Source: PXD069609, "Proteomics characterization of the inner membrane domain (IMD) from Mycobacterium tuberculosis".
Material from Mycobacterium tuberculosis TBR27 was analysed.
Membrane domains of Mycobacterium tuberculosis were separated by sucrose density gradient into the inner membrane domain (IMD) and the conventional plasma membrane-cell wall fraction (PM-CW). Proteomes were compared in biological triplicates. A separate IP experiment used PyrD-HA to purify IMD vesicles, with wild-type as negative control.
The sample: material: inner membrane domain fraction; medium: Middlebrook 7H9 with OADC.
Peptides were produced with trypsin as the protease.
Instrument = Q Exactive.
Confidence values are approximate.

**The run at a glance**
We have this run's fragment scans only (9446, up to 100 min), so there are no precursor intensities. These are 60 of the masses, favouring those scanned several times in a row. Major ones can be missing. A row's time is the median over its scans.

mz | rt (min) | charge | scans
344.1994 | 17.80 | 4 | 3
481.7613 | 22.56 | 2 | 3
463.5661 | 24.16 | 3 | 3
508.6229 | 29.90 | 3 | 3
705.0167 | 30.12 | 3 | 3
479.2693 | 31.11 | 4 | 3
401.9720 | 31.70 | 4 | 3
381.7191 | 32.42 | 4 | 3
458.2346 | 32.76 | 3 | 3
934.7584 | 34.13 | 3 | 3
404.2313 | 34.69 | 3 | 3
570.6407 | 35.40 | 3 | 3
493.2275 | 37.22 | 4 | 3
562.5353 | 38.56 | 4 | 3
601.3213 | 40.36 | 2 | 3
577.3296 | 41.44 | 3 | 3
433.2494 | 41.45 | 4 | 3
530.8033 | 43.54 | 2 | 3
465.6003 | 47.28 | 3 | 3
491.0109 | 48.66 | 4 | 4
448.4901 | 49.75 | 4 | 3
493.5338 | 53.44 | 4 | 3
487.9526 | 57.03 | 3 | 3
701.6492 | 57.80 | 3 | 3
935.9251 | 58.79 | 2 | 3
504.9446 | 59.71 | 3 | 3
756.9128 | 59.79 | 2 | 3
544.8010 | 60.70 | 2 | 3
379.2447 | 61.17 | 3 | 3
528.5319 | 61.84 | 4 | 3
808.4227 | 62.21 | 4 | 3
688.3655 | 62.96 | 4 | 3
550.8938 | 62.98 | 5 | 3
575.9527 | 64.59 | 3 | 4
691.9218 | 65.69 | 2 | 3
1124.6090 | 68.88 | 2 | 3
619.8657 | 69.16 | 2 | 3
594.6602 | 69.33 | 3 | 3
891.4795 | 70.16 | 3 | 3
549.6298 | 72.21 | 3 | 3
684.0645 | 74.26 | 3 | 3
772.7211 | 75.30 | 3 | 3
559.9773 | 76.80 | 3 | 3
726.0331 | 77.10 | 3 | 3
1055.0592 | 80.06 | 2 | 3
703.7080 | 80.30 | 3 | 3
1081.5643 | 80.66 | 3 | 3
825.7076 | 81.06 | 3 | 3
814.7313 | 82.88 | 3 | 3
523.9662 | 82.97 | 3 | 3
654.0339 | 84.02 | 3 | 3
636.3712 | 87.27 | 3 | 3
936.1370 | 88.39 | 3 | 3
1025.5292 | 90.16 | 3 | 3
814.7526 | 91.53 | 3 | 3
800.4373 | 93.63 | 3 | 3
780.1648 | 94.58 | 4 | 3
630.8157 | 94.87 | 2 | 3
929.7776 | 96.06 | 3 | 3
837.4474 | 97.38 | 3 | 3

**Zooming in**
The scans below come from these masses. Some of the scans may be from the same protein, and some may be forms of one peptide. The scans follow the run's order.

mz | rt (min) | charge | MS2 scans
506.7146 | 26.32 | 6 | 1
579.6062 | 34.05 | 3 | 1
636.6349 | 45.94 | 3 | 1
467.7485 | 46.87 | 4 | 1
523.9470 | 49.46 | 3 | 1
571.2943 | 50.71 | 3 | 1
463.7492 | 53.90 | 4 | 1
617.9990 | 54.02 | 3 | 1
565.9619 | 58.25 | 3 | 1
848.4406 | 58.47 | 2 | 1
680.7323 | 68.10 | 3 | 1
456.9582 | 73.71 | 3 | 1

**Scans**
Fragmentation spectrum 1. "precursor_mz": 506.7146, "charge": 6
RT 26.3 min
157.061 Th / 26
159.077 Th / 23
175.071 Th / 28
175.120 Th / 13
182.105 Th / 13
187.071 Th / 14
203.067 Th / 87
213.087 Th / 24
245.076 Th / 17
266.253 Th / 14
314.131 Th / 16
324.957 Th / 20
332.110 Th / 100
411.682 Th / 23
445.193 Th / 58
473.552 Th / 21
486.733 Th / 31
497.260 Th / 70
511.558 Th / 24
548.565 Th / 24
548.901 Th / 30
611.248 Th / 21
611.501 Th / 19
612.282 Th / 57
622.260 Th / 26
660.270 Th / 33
Proposed peptides:
#1 SDELLPDTGEDSDEDGHNHGGHSHGGHAR (confidence 90%)
Protein: Uncharacterized PPE family protein PPE20 (PPE20, P9WI23)
Peak identities:
ion	m/z
y1	175.120
y5	497.260
y10 2+	486.733
y12 2+	612.282
y15 3+	511.558
y19 3+	660.270
b2	203.067
b3	332.110
b4	445.193
a2	175.071
TG internal	159.077
GE internal	187.071
PD internal	213.087
DE internal	245.076
PDT internal	314.131

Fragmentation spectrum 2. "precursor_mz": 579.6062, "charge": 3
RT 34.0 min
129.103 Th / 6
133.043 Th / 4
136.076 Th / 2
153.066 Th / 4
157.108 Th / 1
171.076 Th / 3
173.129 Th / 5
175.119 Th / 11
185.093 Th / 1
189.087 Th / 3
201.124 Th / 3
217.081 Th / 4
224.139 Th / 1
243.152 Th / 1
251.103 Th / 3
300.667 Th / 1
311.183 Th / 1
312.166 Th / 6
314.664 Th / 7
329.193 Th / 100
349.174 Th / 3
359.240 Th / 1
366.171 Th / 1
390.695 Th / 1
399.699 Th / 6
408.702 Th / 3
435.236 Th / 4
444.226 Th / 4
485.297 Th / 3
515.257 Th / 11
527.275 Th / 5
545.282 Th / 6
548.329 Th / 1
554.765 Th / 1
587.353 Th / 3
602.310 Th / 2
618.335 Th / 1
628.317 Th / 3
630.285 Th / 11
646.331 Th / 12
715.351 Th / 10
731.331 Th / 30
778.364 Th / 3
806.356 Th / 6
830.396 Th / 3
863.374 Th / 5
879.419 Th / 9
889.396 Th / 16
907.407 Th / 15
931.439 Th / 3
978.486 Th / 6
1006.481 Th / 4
Proposed peptides:
#1 RWTTTC(+57.02)TVTDADPGR (confidence 99%)
Protein: Polyketide cyclase / dehydrase and lipid transport (CAB90_03116, A0A2I7WB50)
Peak identities:
ion	m/z
y1	175.119
y3	329.193
y5	515.257
y6	630.285
y7	731.331
y7 2+	366.171
y8	830.396
y9	931.439
b4	545.282
b5	646.331
b6	806.356
b7	907.407
b8	1006.481
y1-H2O	157.108
y3-H2O	311.183
y3-NH3	312.166
b4-H2O	527.275
b5-H2O	628.317
b5-H2O 2+	314.664
b7-H2O	889.396
a5	618.335
a6	778.364
a7	879.419
a8	978.486
TV-CO internal	173.129
TD-CO internal	189.087
TV internal	201.124
TD internal	217.081
immonium C(cam)	133.043

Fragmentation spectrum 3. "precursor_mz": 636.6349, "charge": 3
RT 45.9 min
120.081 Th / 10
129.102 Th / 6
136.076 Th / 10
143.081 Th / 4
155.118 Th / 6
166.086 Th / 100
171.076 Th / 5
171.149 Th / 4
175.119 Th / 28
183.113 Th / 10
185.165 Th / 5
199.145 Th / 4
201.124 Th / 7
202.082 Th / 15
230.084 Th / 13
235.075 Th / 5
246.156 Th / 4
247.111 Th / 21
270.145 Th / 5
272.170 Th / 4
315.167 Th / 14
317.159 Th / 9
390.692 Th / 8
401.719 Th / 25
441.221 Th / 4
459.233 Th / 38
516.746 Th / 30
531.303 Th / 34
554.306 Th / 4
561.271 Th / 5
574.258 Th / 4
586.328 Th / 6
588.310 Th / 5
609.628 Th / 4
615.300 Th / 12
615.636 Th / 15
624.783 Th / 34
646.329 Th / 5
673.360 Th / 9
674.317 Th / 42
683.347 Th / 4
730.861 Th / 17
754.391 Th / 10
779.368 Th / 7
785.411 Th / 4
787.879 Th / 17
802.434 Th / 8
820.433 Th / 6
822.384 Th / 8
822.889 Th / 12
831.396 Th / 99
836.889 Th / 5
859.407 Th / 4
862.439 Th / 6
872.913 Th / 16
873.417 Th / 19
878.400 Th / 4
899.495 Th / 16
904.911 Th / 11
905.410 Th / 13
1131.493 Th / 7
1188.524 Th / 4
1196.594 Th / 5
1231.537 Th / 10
Proposed peptides:
#1 VM(+15.99)SNLVTDDDRDWVAR (confidence 99%)
Protein: Menaquinone reductase (menJ, P9WNY9)
Peak identities:
ion	m/z
y1	175.119
y2	246.156
y4	531.303
y5	646.329
y6	802.434
y6 2+	401.719
y7 2+	459.233
y8 2+	516.746
y9 2+	574.258
y10 2+	624.783
y11 2+	674.317
y12 2+	730.861
y13 2+	787.879
y14 2+	831.396
y15 2+	904.911
b2	247.111
b5	561.271
y6-NH3	785.411
y10-NH3	1231.537
y13-NH3 2+	779.368
y14-H2O 2+	822.384
y15-CH4SO 2+	872.913
b2-CH4SO	183.113
b3-CH4SO	270.145
p-CH4SO 3+	615.300
VT internal	201.124
SN internal	202.082
M(+15.99)S internal	235.075
SNL internal	315.167
p-CH4SO 3+ isotope	615.636
y14-H2O 2+ isotope	822.889
y15-CH4SO 2+ isotope	873.417
y15 2+ isotope	905.410

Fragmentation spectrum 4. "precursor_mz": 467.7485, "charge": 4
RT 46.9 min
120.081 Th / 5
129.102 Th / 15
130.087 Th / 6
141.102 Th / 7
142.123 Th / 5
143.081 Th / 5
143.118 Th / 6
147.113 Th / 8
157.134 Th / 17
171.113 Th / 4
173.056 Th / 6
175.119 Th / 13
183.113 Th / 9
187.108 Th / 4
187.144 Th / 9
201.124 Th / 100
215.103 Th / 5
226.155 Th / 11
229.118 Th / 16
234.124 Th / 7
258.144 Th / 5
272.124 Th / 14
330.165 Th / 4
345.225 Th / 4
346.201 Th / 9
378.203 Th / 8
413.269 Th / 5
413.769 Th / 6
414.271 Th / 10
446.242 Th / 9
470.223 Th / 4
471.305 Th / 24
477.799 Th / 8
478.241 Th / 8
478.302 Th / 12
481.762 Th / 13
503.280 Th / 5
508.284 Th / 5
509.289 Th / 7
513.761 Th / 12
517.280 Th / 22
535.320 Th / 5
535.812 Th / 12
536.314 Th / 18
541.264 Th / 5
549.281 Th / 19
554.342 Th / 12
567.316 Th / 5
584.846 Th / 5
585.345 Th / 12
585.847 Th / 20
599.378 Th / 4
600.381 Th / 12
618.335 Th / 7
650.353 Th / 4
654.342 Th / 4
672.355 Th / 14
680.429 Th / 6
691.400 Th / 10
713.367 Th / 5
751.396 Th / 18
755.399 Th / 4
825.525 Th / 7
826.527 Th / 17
Proposed peptides:
#1 LTDLSAAVAAAEHM(+15.99)PAKR (confidence 99%)
Protein: Uncharacterized protein (DKC2_4101, A0A045GNA6)
Peak identities:
ion	m/z
y1	175.119
y4	471.305
y5	618.335
y6	755.399
y6 2+	378.203
y8 2+	478.241
y9 2+	513.761
y10 2+	549.281
y14 2+	713.367
b3	330.165
b7	672.355
y5-CH4SO	554.342
y6-CH4SO	691.400
y6-CH4SO 2+	346.201
y8-CH4SO 2+	446.242
y9-CH4SO 2+	481.762
y10-CH4SO 2+	517.280
b7-H2O	654.342
a2	187.144

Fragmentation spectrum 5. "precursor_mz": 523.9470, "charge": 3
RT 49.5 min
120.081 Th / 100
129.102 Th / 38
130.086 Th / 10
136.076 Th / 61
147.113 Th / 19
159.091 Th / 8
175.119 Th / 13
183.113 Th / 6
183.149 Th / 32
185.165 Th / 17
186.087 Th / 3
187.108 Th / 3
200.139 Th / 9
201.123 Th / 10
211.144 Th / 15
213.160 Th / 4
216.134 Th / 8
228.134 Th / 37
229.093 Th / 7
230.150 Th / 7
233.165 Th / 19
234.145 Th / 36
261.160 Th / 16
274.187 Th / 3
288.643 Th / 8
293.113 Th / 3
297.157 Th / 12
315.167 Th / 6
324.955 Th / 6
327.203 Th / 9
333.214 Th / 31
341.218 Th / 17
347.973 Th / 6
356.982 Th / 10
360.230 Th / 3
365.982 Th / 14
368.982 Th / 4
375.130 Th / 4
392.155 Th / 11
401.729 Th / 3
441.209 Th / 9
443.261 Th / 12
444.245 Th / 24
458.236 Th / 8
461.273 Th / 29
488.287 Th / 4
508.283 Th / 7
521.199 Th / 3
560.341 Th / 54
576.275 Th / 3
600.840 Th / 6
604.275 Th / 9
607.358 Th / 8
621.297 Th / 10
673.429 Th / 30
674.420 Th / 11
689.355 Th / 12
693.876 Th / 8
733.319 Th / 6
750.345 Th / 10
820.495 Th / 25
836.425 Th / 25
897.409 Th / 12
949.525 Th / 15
Proposed peptides:
#1 TKNNYEFLVQVSK (confidence 99%)
Protein: Transcription termination factor Rho (rho, P9WHF3)
Peak identities:
ion	m/z
y1	147.113
y2	234.145
y3	333.214
y4	461.273
y5	560.341
y6	673.429
y7	820.495
y8	949.525
b2	230.150
b4	458.236
b5	621.297
b6	750.345
b7	897.409
y1-H2O	129.102
y1-NH3	130.086
y2-H2O	216.134
y4-H2O	443.261
y4-NH3	444.245
b4-NH3	441.209
b5-NH3	604.275
b6-NH3	733.319
LV-CO internal	185.165
VS internal	187.108
VQ-CO internal	200.139
LV internal	213.160
VQ internal	228.134
NN internal	229.093
FL-CO internal	233.165
FL internal	261.160
YE internal	293.113
QVS-H2O internal	297.157
QVS internal	315.167
VQV internal	327.203
LVQ internal	341.218
FLV internal	360.230
NNY internal	392.155
FLVQ internal	488.287
NNYE internal	521.199
immonium F	120.081
immonium Y	136.076

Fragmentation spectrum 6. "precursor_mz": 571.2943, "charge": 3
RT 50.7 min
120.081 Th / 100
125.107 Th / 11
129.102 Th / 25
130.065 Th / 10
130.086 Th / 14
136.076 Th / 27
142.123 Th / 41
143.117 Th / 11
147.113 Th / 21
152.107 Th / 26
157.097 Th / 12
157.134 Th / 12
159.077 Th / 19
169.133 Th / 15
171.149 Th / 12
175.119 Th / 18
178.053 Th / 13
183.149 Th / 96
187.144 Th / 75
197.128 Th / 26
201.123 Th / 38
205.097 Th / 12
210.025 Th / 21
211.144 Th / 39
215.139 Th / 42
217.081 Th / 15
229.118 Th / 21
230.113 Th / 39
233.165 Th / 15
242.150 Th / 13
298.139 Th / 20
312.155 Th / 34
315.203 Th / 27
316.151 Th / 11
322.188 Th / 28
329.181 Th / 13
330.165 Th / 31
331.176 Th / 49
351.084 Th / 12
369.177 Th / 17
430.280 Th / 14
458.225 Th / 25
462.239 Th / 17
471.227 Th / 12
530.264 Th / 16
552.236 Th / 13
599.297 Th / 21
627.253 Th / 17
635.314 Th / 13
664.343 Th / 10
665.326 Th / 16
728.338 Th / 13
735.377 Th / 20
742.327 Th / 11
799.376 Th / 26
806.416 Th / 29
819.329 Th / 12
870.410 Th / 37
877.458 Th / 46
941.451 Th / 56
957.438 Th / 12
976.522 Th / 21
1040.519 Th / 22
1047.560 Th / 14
Compared with scan 4, the neutral mass is about 156.10 Da lighter. The peaks in common include scan 4's b3. Shifted by that mass, divided by the ion's charge: that scan's y4 to 315.203 (y3 here), y5 to 462.239 (y4 here), y6 to 599.297 (y5 here), y10 2+ to 471.227 (y9 2+ here), y14 2+ to 635.314 (y13 2+ here).
Proposed peptides:
#1 LTDLSAAVAAAEHM(+15.99)PAK (confidence 99%)
Protein: Uncharacterized protein (DKC2_4101, A0A045GNA6)
Peak identities:
ion	m/z
y1	147.113
y3	315.203
y4	462.239
y5	599.297
y6	728.338
y7	799.376
y8	870.410
y9	941.451
y9 2+	471.227
y10	1040.519
y13 2+	635.314
b2	215.139
b3	330.165
y1-H2O	129.102
y1-NH3	130.086
y2-NH3	201.123
y6-CH4SO	664.343
y7-CH4SO	735.377
y8-CH4SO	806.416
y9-CH4SO	877.458
y10-CH4SO	976.522
y11-CH4SO	1047.560
b2-H2O	197.128
b3-H2O	312.155
a2	187.144
SAA internal	230.113
AAV internal	242.150
DLS-H2O internal	298.139
DLS internal	316.151
SAAV internal	329.181

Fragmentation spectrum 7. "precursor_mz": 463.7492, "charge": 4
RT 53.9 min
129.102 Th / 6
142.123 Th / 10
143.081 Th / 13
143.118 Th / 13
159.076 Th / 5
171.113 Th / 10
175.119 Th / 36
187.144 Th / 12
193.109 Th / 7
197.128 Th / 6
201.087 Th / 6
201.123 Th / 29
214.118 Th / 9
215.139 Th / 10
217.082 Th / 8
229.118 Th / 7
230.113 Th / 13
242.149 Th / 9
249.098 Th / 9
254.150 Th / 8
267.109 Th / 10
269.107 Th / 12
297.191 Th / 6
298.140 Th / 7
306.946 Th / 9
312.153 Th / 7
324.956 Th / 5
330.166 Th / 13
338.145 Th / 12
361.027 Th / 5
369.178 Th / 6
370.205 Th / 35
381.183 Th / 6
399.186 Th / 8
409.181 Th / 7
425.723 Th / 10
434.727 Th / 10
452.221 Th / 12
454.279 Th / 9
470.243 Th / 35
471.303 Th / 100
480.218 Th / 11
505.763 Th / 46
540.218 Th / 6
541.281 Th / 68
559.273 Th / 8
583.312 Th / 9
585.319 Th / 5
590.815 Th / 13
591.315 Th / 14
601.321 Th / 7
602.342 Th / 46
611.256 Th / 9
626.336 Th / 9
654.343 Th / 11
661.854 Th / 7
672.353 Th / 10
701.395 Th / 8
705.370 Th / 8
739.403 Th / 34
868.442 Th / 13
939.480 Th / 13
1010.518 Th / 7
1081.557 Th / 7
Compared with scan 4, this peptide measures about 16.00 Da lighter. The peaks in common include that scan's b3, b7, y1 and y4. Shifted by that mass, divided by the ion's charge: scan 4's y5 to 602.342, y6 to 739.403, y6 2+ to 370.205, y8 2+ to 470.243, y9 2+ to 505.763.
Proposed peptides:
#1 LTDLSAAVAAAEHMPAKR (confidence 99%)
Protein: Uncharacterized protein (DKC2_4101, A0A045GNA6)
Peak identities:
ion	m/z
y1	175.119
y4	471.303
y5	602.342
y6	739.403
y6 2+	370.205
y7	868.442
y7 2+	434.727
y8	939.480
y8 2+	470.243
y9	1010.518
y9 2+	505.763
y10	1081.557
y10 2+	541.281
y11 2+	590.815
y12 2+	626.336
y13 2+	661.854
y14 2+	705.370
b2	215.139
b3	330.166
b6	601.321
b7	672.353
y4-NH3	454.279
y5-NH3	585.319
y7-H2O 2+	425.723
b2-H2O	197.128
b3-H2O	312.153
b6-H2O	583.312
b7-H2O	654.343
a2	187.144
AA internal	143.081
AV-CO internal	143.118
SA internal	159.076
AV internal	171.113
AE internal	201.087
LS internal	201.123
AAA internal	214.118
TD internal	217.082
DL internal	229.118
SAA internal	230.113
AAV internal	242.149
EH-H2O internal	249.098
EH internal	267.109
HM internal	269.107
PAK internal	297.191
AEH internal	338.145
AAEH internal	409.181
y11 2+ isotope	591.315

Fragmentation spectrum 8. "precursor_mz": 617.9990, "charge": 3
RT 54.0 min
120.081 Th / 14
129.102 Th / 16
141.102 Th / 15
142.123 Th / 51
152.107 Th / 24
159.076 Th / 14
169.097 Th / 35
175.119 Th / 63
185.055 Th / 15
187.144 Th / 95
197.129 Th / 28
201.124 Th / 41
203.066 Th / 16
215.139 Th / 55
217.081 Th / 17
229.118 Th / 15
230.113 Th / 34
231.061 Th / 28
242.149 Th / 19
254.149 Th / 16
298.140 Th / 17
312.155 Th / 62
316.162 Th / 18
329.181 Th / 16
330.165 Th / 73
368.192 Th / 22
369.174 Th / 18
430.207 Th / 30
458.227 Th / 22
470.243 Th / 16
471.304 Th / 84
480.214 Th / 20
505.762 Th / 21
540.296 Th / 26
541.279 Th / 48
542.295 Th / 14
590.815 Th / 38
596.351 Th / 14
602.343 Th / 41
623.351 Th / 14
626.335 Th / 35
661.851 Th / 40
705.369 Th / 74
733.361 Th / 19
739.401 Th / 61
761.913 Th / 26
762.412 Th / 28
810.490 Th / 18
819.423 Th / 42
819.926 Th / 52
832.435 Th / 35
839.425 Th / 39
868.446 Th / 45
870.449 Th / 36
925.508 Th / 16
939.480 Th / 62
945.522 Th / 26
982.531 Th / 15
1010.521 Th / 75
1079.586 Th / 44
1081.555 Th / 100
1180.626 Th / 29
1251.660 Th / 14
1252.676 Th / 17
Same neutral mass as scan 7, in a different charge state and at about the same time. Shared peaks include that scan's y9, y9 2+, y10, y10 2+, y11 2+, y12 2+, y13 2+ and y14 2+.
Proposed peptides:
#1 LTDLSAAVAAAEHMPAKR (confidence 99%)
Protein: Uncharacterized protein (DKC2_4101, A0A045GNA6)
Peak identities:
ion	m/z
y1	175.119
y4	471.304
y5	602.343
y6	739.401
y7	868.446
y8	939.480
y8 2+	470.243
y9	1010.521
y9 2+	505.762
y10	1081.555
y10 2+	541.279
y11	1180.626
y11 2+	590.815
y12	1251.660
y12 2+	626.335
y13 2+	661.851
y14 2+	705.369
y15 2+	761.913
y16 2+	819.423
b2	215.139
b3	330.165
b17 2+	839.425
b2-H2O	197.129
b3-H2O	312.155
a2	187.144
PA-CO internal	141.102
SA internal	159.076
PA internal	169.097
LS internal	201.124
TD internal	217.081
DL internal	229.118
SAA internal	230.113
AAV internal	242.149
SAAV internal	329.181
y15 2+ isotope	762.412
y16 2+ isotope	819.926
y12 isotope	1252.676

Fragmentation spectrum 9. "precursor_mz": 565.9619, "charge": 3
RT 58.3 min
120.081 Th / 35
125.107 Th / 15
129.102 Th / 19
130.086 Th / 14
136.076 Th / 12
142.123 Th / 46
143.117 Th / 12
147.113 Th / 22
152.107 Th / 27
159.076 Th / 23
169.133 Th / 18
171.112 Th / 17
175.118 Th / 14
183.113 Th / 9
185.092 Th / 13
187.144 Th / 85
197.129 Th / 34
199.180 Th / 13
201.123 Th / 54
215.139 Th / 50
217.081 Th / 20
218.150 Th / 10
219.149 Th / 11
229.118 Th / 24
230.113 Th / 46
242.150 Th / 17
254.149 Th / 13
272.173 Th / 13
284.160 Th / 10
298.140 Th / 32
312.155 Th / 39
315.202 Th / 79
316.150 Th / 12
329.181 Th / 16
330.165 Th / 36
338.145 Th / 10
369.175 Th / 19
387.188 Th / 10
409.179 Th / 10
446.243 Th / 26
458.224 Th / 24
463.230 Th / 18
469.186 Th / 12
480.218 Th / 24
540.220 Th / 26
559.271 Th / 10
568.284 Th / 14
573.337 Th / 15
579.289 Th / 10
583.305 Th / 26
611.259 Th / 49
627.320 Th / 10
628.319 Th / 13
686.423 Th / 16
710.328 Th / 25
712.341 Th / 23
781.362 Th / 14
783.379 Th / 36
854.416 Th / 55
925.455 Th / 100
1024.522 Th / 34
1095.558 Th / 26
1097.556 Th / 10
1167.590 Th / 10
Against scan 6, this peptide measures about 16.00 Da lighter. Recurring here: scan 6's b2, b3, y1 and y3. Moved by the same mass: scan 6's y4 to 446.243, y5 to 583.305, y6 to 712.341, y7 to 783.379, y8 to 854.416.
Proposed peptides:
#1 LTDLSAAVAAAEHMPAK (confidence 99%)
Protein: Uncharacterized protein (DKC2_4101, A0A045GNA6)
Peak identities:
ion	m/z
y1	147.113
y2	218.150
y3	315.202
y4	446.243
y5	583.305
y6	712.341
y7	783.379
y8	854.416
y9	925.455
y9 2+	463.230
y10	1024.522
y11	1095.558
y13 2+	627.320
b2	215.139
b3	330.165
y1-H2O	129.102
y1-NH3	130.086
y2-NH3	201.123
b2-H2O	197.129
b3-H2O	312.155
a2	187.144
AV-CO internal	143.117
SA internal	159.076
AV internal	171.112
TD internal	217.081
DL internal	229.118
SAA internal	230.113
AAV internal	242.150
DLS-H2O internal	298.140
DLS internal	316.150
SAAV internal	329.181
AEH internal	338.145
DLSA internal	387.188
AAEH internal	409.179
AEHM internal	469.186

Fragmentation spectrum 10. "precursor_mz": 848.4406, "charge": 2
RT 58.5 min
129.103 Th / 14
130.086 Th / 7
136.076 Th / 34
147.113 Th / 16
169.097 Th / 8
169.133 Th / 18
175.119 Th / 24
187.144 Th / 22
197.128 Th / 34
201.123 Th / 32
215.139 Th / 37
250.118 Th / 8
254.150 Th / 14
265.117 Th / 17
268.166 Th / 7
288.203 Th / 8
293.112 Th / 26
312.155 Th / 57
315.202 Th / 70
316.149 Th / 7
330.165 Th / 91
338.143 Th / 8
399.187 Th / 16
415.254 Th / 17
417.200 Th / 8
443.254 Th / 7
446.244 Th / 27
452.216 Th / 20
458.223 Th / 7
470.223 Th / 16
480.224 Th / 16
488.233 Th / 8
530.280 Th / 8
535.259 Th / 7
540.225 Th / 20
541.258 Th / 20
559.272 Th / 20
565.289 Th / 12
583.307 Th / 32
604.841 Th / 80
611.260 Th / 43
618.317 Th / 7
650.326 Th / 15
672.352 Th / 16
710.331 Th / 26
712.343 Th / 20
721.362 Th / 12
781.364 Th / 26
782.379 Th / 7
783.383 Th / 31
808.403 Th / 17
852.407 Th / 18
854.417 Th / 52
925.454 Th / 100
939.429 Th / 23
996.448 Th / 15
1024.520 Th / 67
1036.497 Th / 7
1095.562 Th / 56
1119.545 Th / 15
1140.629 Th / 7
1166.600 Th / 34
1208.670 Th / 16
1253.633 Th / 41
Same neutral mass as scan 9, at another charge and at about the same time. Shared peaks include that scan's y4, y5, y6, y7, y8, y9, y10 and y11.
Proposed peptides:
#1 LTDLSAAVAAAEHMPAK (confidence 99%)
Protein: Uncharacterized protein (DKC2_4101, A0A045GNA6)
Peak identities:
ion	m/z
y1	147.113
y3	315.202
y4	446.244
y5	583.307
y6	712.343
y7	783.383
y8	854.417
y9	925.454
y10	1024.520
y11	1095.562
y12	1166.600
y13	1253.633
b2	215.139
b3	330.165
b4	443.254
b5	530.280
b7	672.352
y1-H2O	129.103
y1-NH3	130.086
y2-NH3	201.123
y13-H2O 2+	618.317
b2-H2O	197.128
b3-H2O	312.155
a2	187.144
a4	415.254
PA internal	169.097
DLS internal	316.149
AEH internal	338.143
TDLS internal	417.200

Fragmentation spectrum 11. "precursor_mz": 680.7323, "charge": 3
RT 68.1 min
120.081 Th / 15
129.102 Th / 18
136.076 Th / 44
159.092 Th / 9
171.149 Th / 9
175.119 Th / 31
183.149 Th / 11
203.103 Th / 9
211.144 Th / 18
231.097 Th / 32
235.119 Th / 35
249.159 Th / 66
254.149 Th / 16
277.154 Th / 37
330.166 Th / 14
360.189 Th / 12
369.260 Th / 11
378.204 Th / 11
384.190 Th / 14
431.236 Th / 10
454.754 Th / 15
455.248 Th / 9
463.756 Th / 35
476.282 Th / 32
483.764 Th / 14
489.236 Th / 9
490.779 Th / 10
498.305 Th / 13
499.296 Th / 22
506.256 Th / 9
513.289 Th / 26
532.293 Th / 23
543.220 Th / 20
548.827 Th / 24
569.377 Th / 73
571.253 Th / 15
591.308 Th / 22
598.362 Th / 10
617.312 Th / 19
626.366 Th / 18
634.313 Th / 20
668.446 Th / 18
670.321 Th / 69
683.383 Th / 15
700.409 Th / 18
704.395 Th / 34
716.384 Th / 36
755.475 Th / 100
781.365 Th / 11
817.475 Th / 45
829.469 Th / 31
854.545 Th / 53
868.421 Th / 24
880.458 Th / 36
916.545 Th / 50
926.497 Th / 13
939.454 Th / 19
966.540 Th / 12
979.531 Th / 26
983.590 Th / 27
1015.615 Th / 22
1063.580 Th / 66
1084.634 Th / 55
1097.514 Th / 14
Proposed peptides:
#1 RLVEQGKDVVVLLDSITR (confidence 99%)
Protein: Transcription termination factor Rho (rho, P9WHF3)
Peak identities:
ion	m/z
y1	175.119
y4	476.282
y5	591.308
y6	704.395
y7	817.475
y8	916.545
y9	1015.615
b3	369.260
b4	498.305
b5	626.366
b6	683.383
b8	926.497
b8 2+	463.756
b9 2+	513.289
b8-H2O 2+	454.754
b8-NH3 2+	455.248
a5	598.362
Probable co-eluting peptide: ASLATDSWLSAASFQETTR [z=3] - y4 506.256, y5 634.313, y7 868.421, y8 939.454, y10 1097.514

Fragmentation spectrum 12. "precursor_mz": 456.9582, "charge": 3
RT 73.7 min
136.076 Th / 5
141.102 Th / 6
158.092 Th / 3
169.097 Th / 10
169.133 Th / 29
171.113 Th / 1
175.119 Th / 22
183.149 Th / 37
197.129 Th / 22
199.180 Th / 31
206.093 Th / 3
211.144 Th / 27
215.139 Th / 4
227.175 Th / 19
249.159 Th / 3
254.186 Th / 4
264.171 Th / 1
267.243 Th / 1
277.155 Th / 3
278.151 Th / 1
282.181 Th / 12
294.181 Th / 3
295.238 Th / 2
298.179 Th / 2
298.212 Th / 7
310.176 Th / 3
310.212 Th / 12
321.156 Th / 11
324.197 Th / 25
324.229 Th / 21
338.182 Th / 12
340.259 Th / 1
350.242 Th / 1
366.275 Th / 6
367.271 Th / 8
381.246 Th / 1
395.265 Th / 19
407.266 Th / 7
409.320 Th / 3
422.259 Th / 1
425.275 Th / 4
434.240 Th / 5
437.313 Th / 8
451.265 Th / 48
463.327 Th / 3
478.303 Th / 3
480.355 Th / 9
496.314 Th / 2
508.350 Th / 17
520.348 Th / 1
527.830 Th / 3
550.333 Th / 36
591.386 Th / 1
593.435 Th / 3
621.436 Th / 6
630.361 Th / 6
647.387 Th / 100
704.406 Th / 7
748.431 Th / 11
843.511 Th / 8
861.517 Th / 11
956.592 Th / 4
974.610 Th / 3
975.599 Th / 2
Proposed peptides:
#1 LLAPILTPVIYR (confidence 99%)
Protein: Uncharacterized protein (DKC2_4101, A0A045GNA6)
Peak identities:
ion	m/z
y1	175.119
y2	338.182
y3	451.265
y4	550.333
y5	647.387
y5 2+	324.197
y6	748.431
y7	861.517
y8	974.610
b2	227.175
b3	298.212
b4	395.265
b5	508.350
b6	621.436
y1-NH3	158.092
y2-NH3	321.156
y3-NH3	434.240
y5-NH3	630.361
y7-H2O	843.511
y7-H2O 2+	422.259
y8-H2O	956.592
a2	199.180
a4	367.271
a5	480.355
a6	593.435
AP-CO internal	141.102
AP internal	169.097
PV-CO internal	169.133
PI-CO internal	183.149
PV internal	197.129
PI internal	211.144
LT internal	215.139
IY-CO internal	249.159
IY internal	277.155
LAP internal	282.181
TPV internal	298.179
PVI internal	310.212
PIL internal	324.229
PILT internal	425.275
immonium Y	136.076
y8 isotope	975.599

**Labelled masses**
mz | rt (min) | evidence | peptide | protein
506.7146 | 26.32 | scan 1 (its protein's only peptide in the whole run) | SDELLPDTGEDSDEDGHNHGGHSHGGHAR | PPE20 (rests on one peptide)
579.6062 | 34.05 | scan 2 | RWTTTC(+57.02)TVTDADPGR | Polyketide cyclase / dehydrase and lipid transport (A0A2I7WB50)
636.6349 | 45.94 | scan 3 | VM(+15.99)SNLVTDDDRDWVAR | menJ
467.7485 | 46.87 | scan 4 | LTDLSAAVAAAEHM(+15.99)PAKR | Uncharacterized protein (A0A045GNA6)
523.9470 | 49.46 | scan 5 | TKNNYEFLVQVSK | rho
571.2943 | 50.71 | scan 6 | LTDLSAAVAAAEHM(+15.99)PAK | Uncharacterized protein (A0A045GNA6)
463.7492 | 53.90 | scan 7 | LTDLSAAVAAAEHMPAKR | Uncharacterized protein (A0A045GNA6)
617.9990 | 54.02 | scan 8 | LTDLSAAVAAAEHMPAKR | Uncharacterized protein (A0A045GNA6)
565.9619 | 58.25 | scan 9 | LTDLSAAVAAAEHMPAK | Uncharacterized protein (A0A045GNA6)
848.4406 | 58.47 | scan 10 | LTDLSAAVAAAEHMPAK | Uncharacterized protein (A0A045GNA6)
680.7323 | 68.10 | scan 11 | RLVEQGKDVVVLLDSITR | rho
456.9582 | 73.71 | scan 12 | LLAPILTPVIYR | Uncharacterized protein (A0A045GNA6)

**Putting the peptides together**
- Scans 4, 6, 7, 8, 9, 10 and 12: 3 peptides of Uncharacterized protein (DKC2_4101, A0A045GNA6). These scans cover residues 95-106 and 175-192 of its 218 residues.
- Scans 5 and 11: 2 peptides of Transcription termination factor Rho (rho, P9WHF3). These scans cover residues 427-444 and 581-593 of its 602 residues.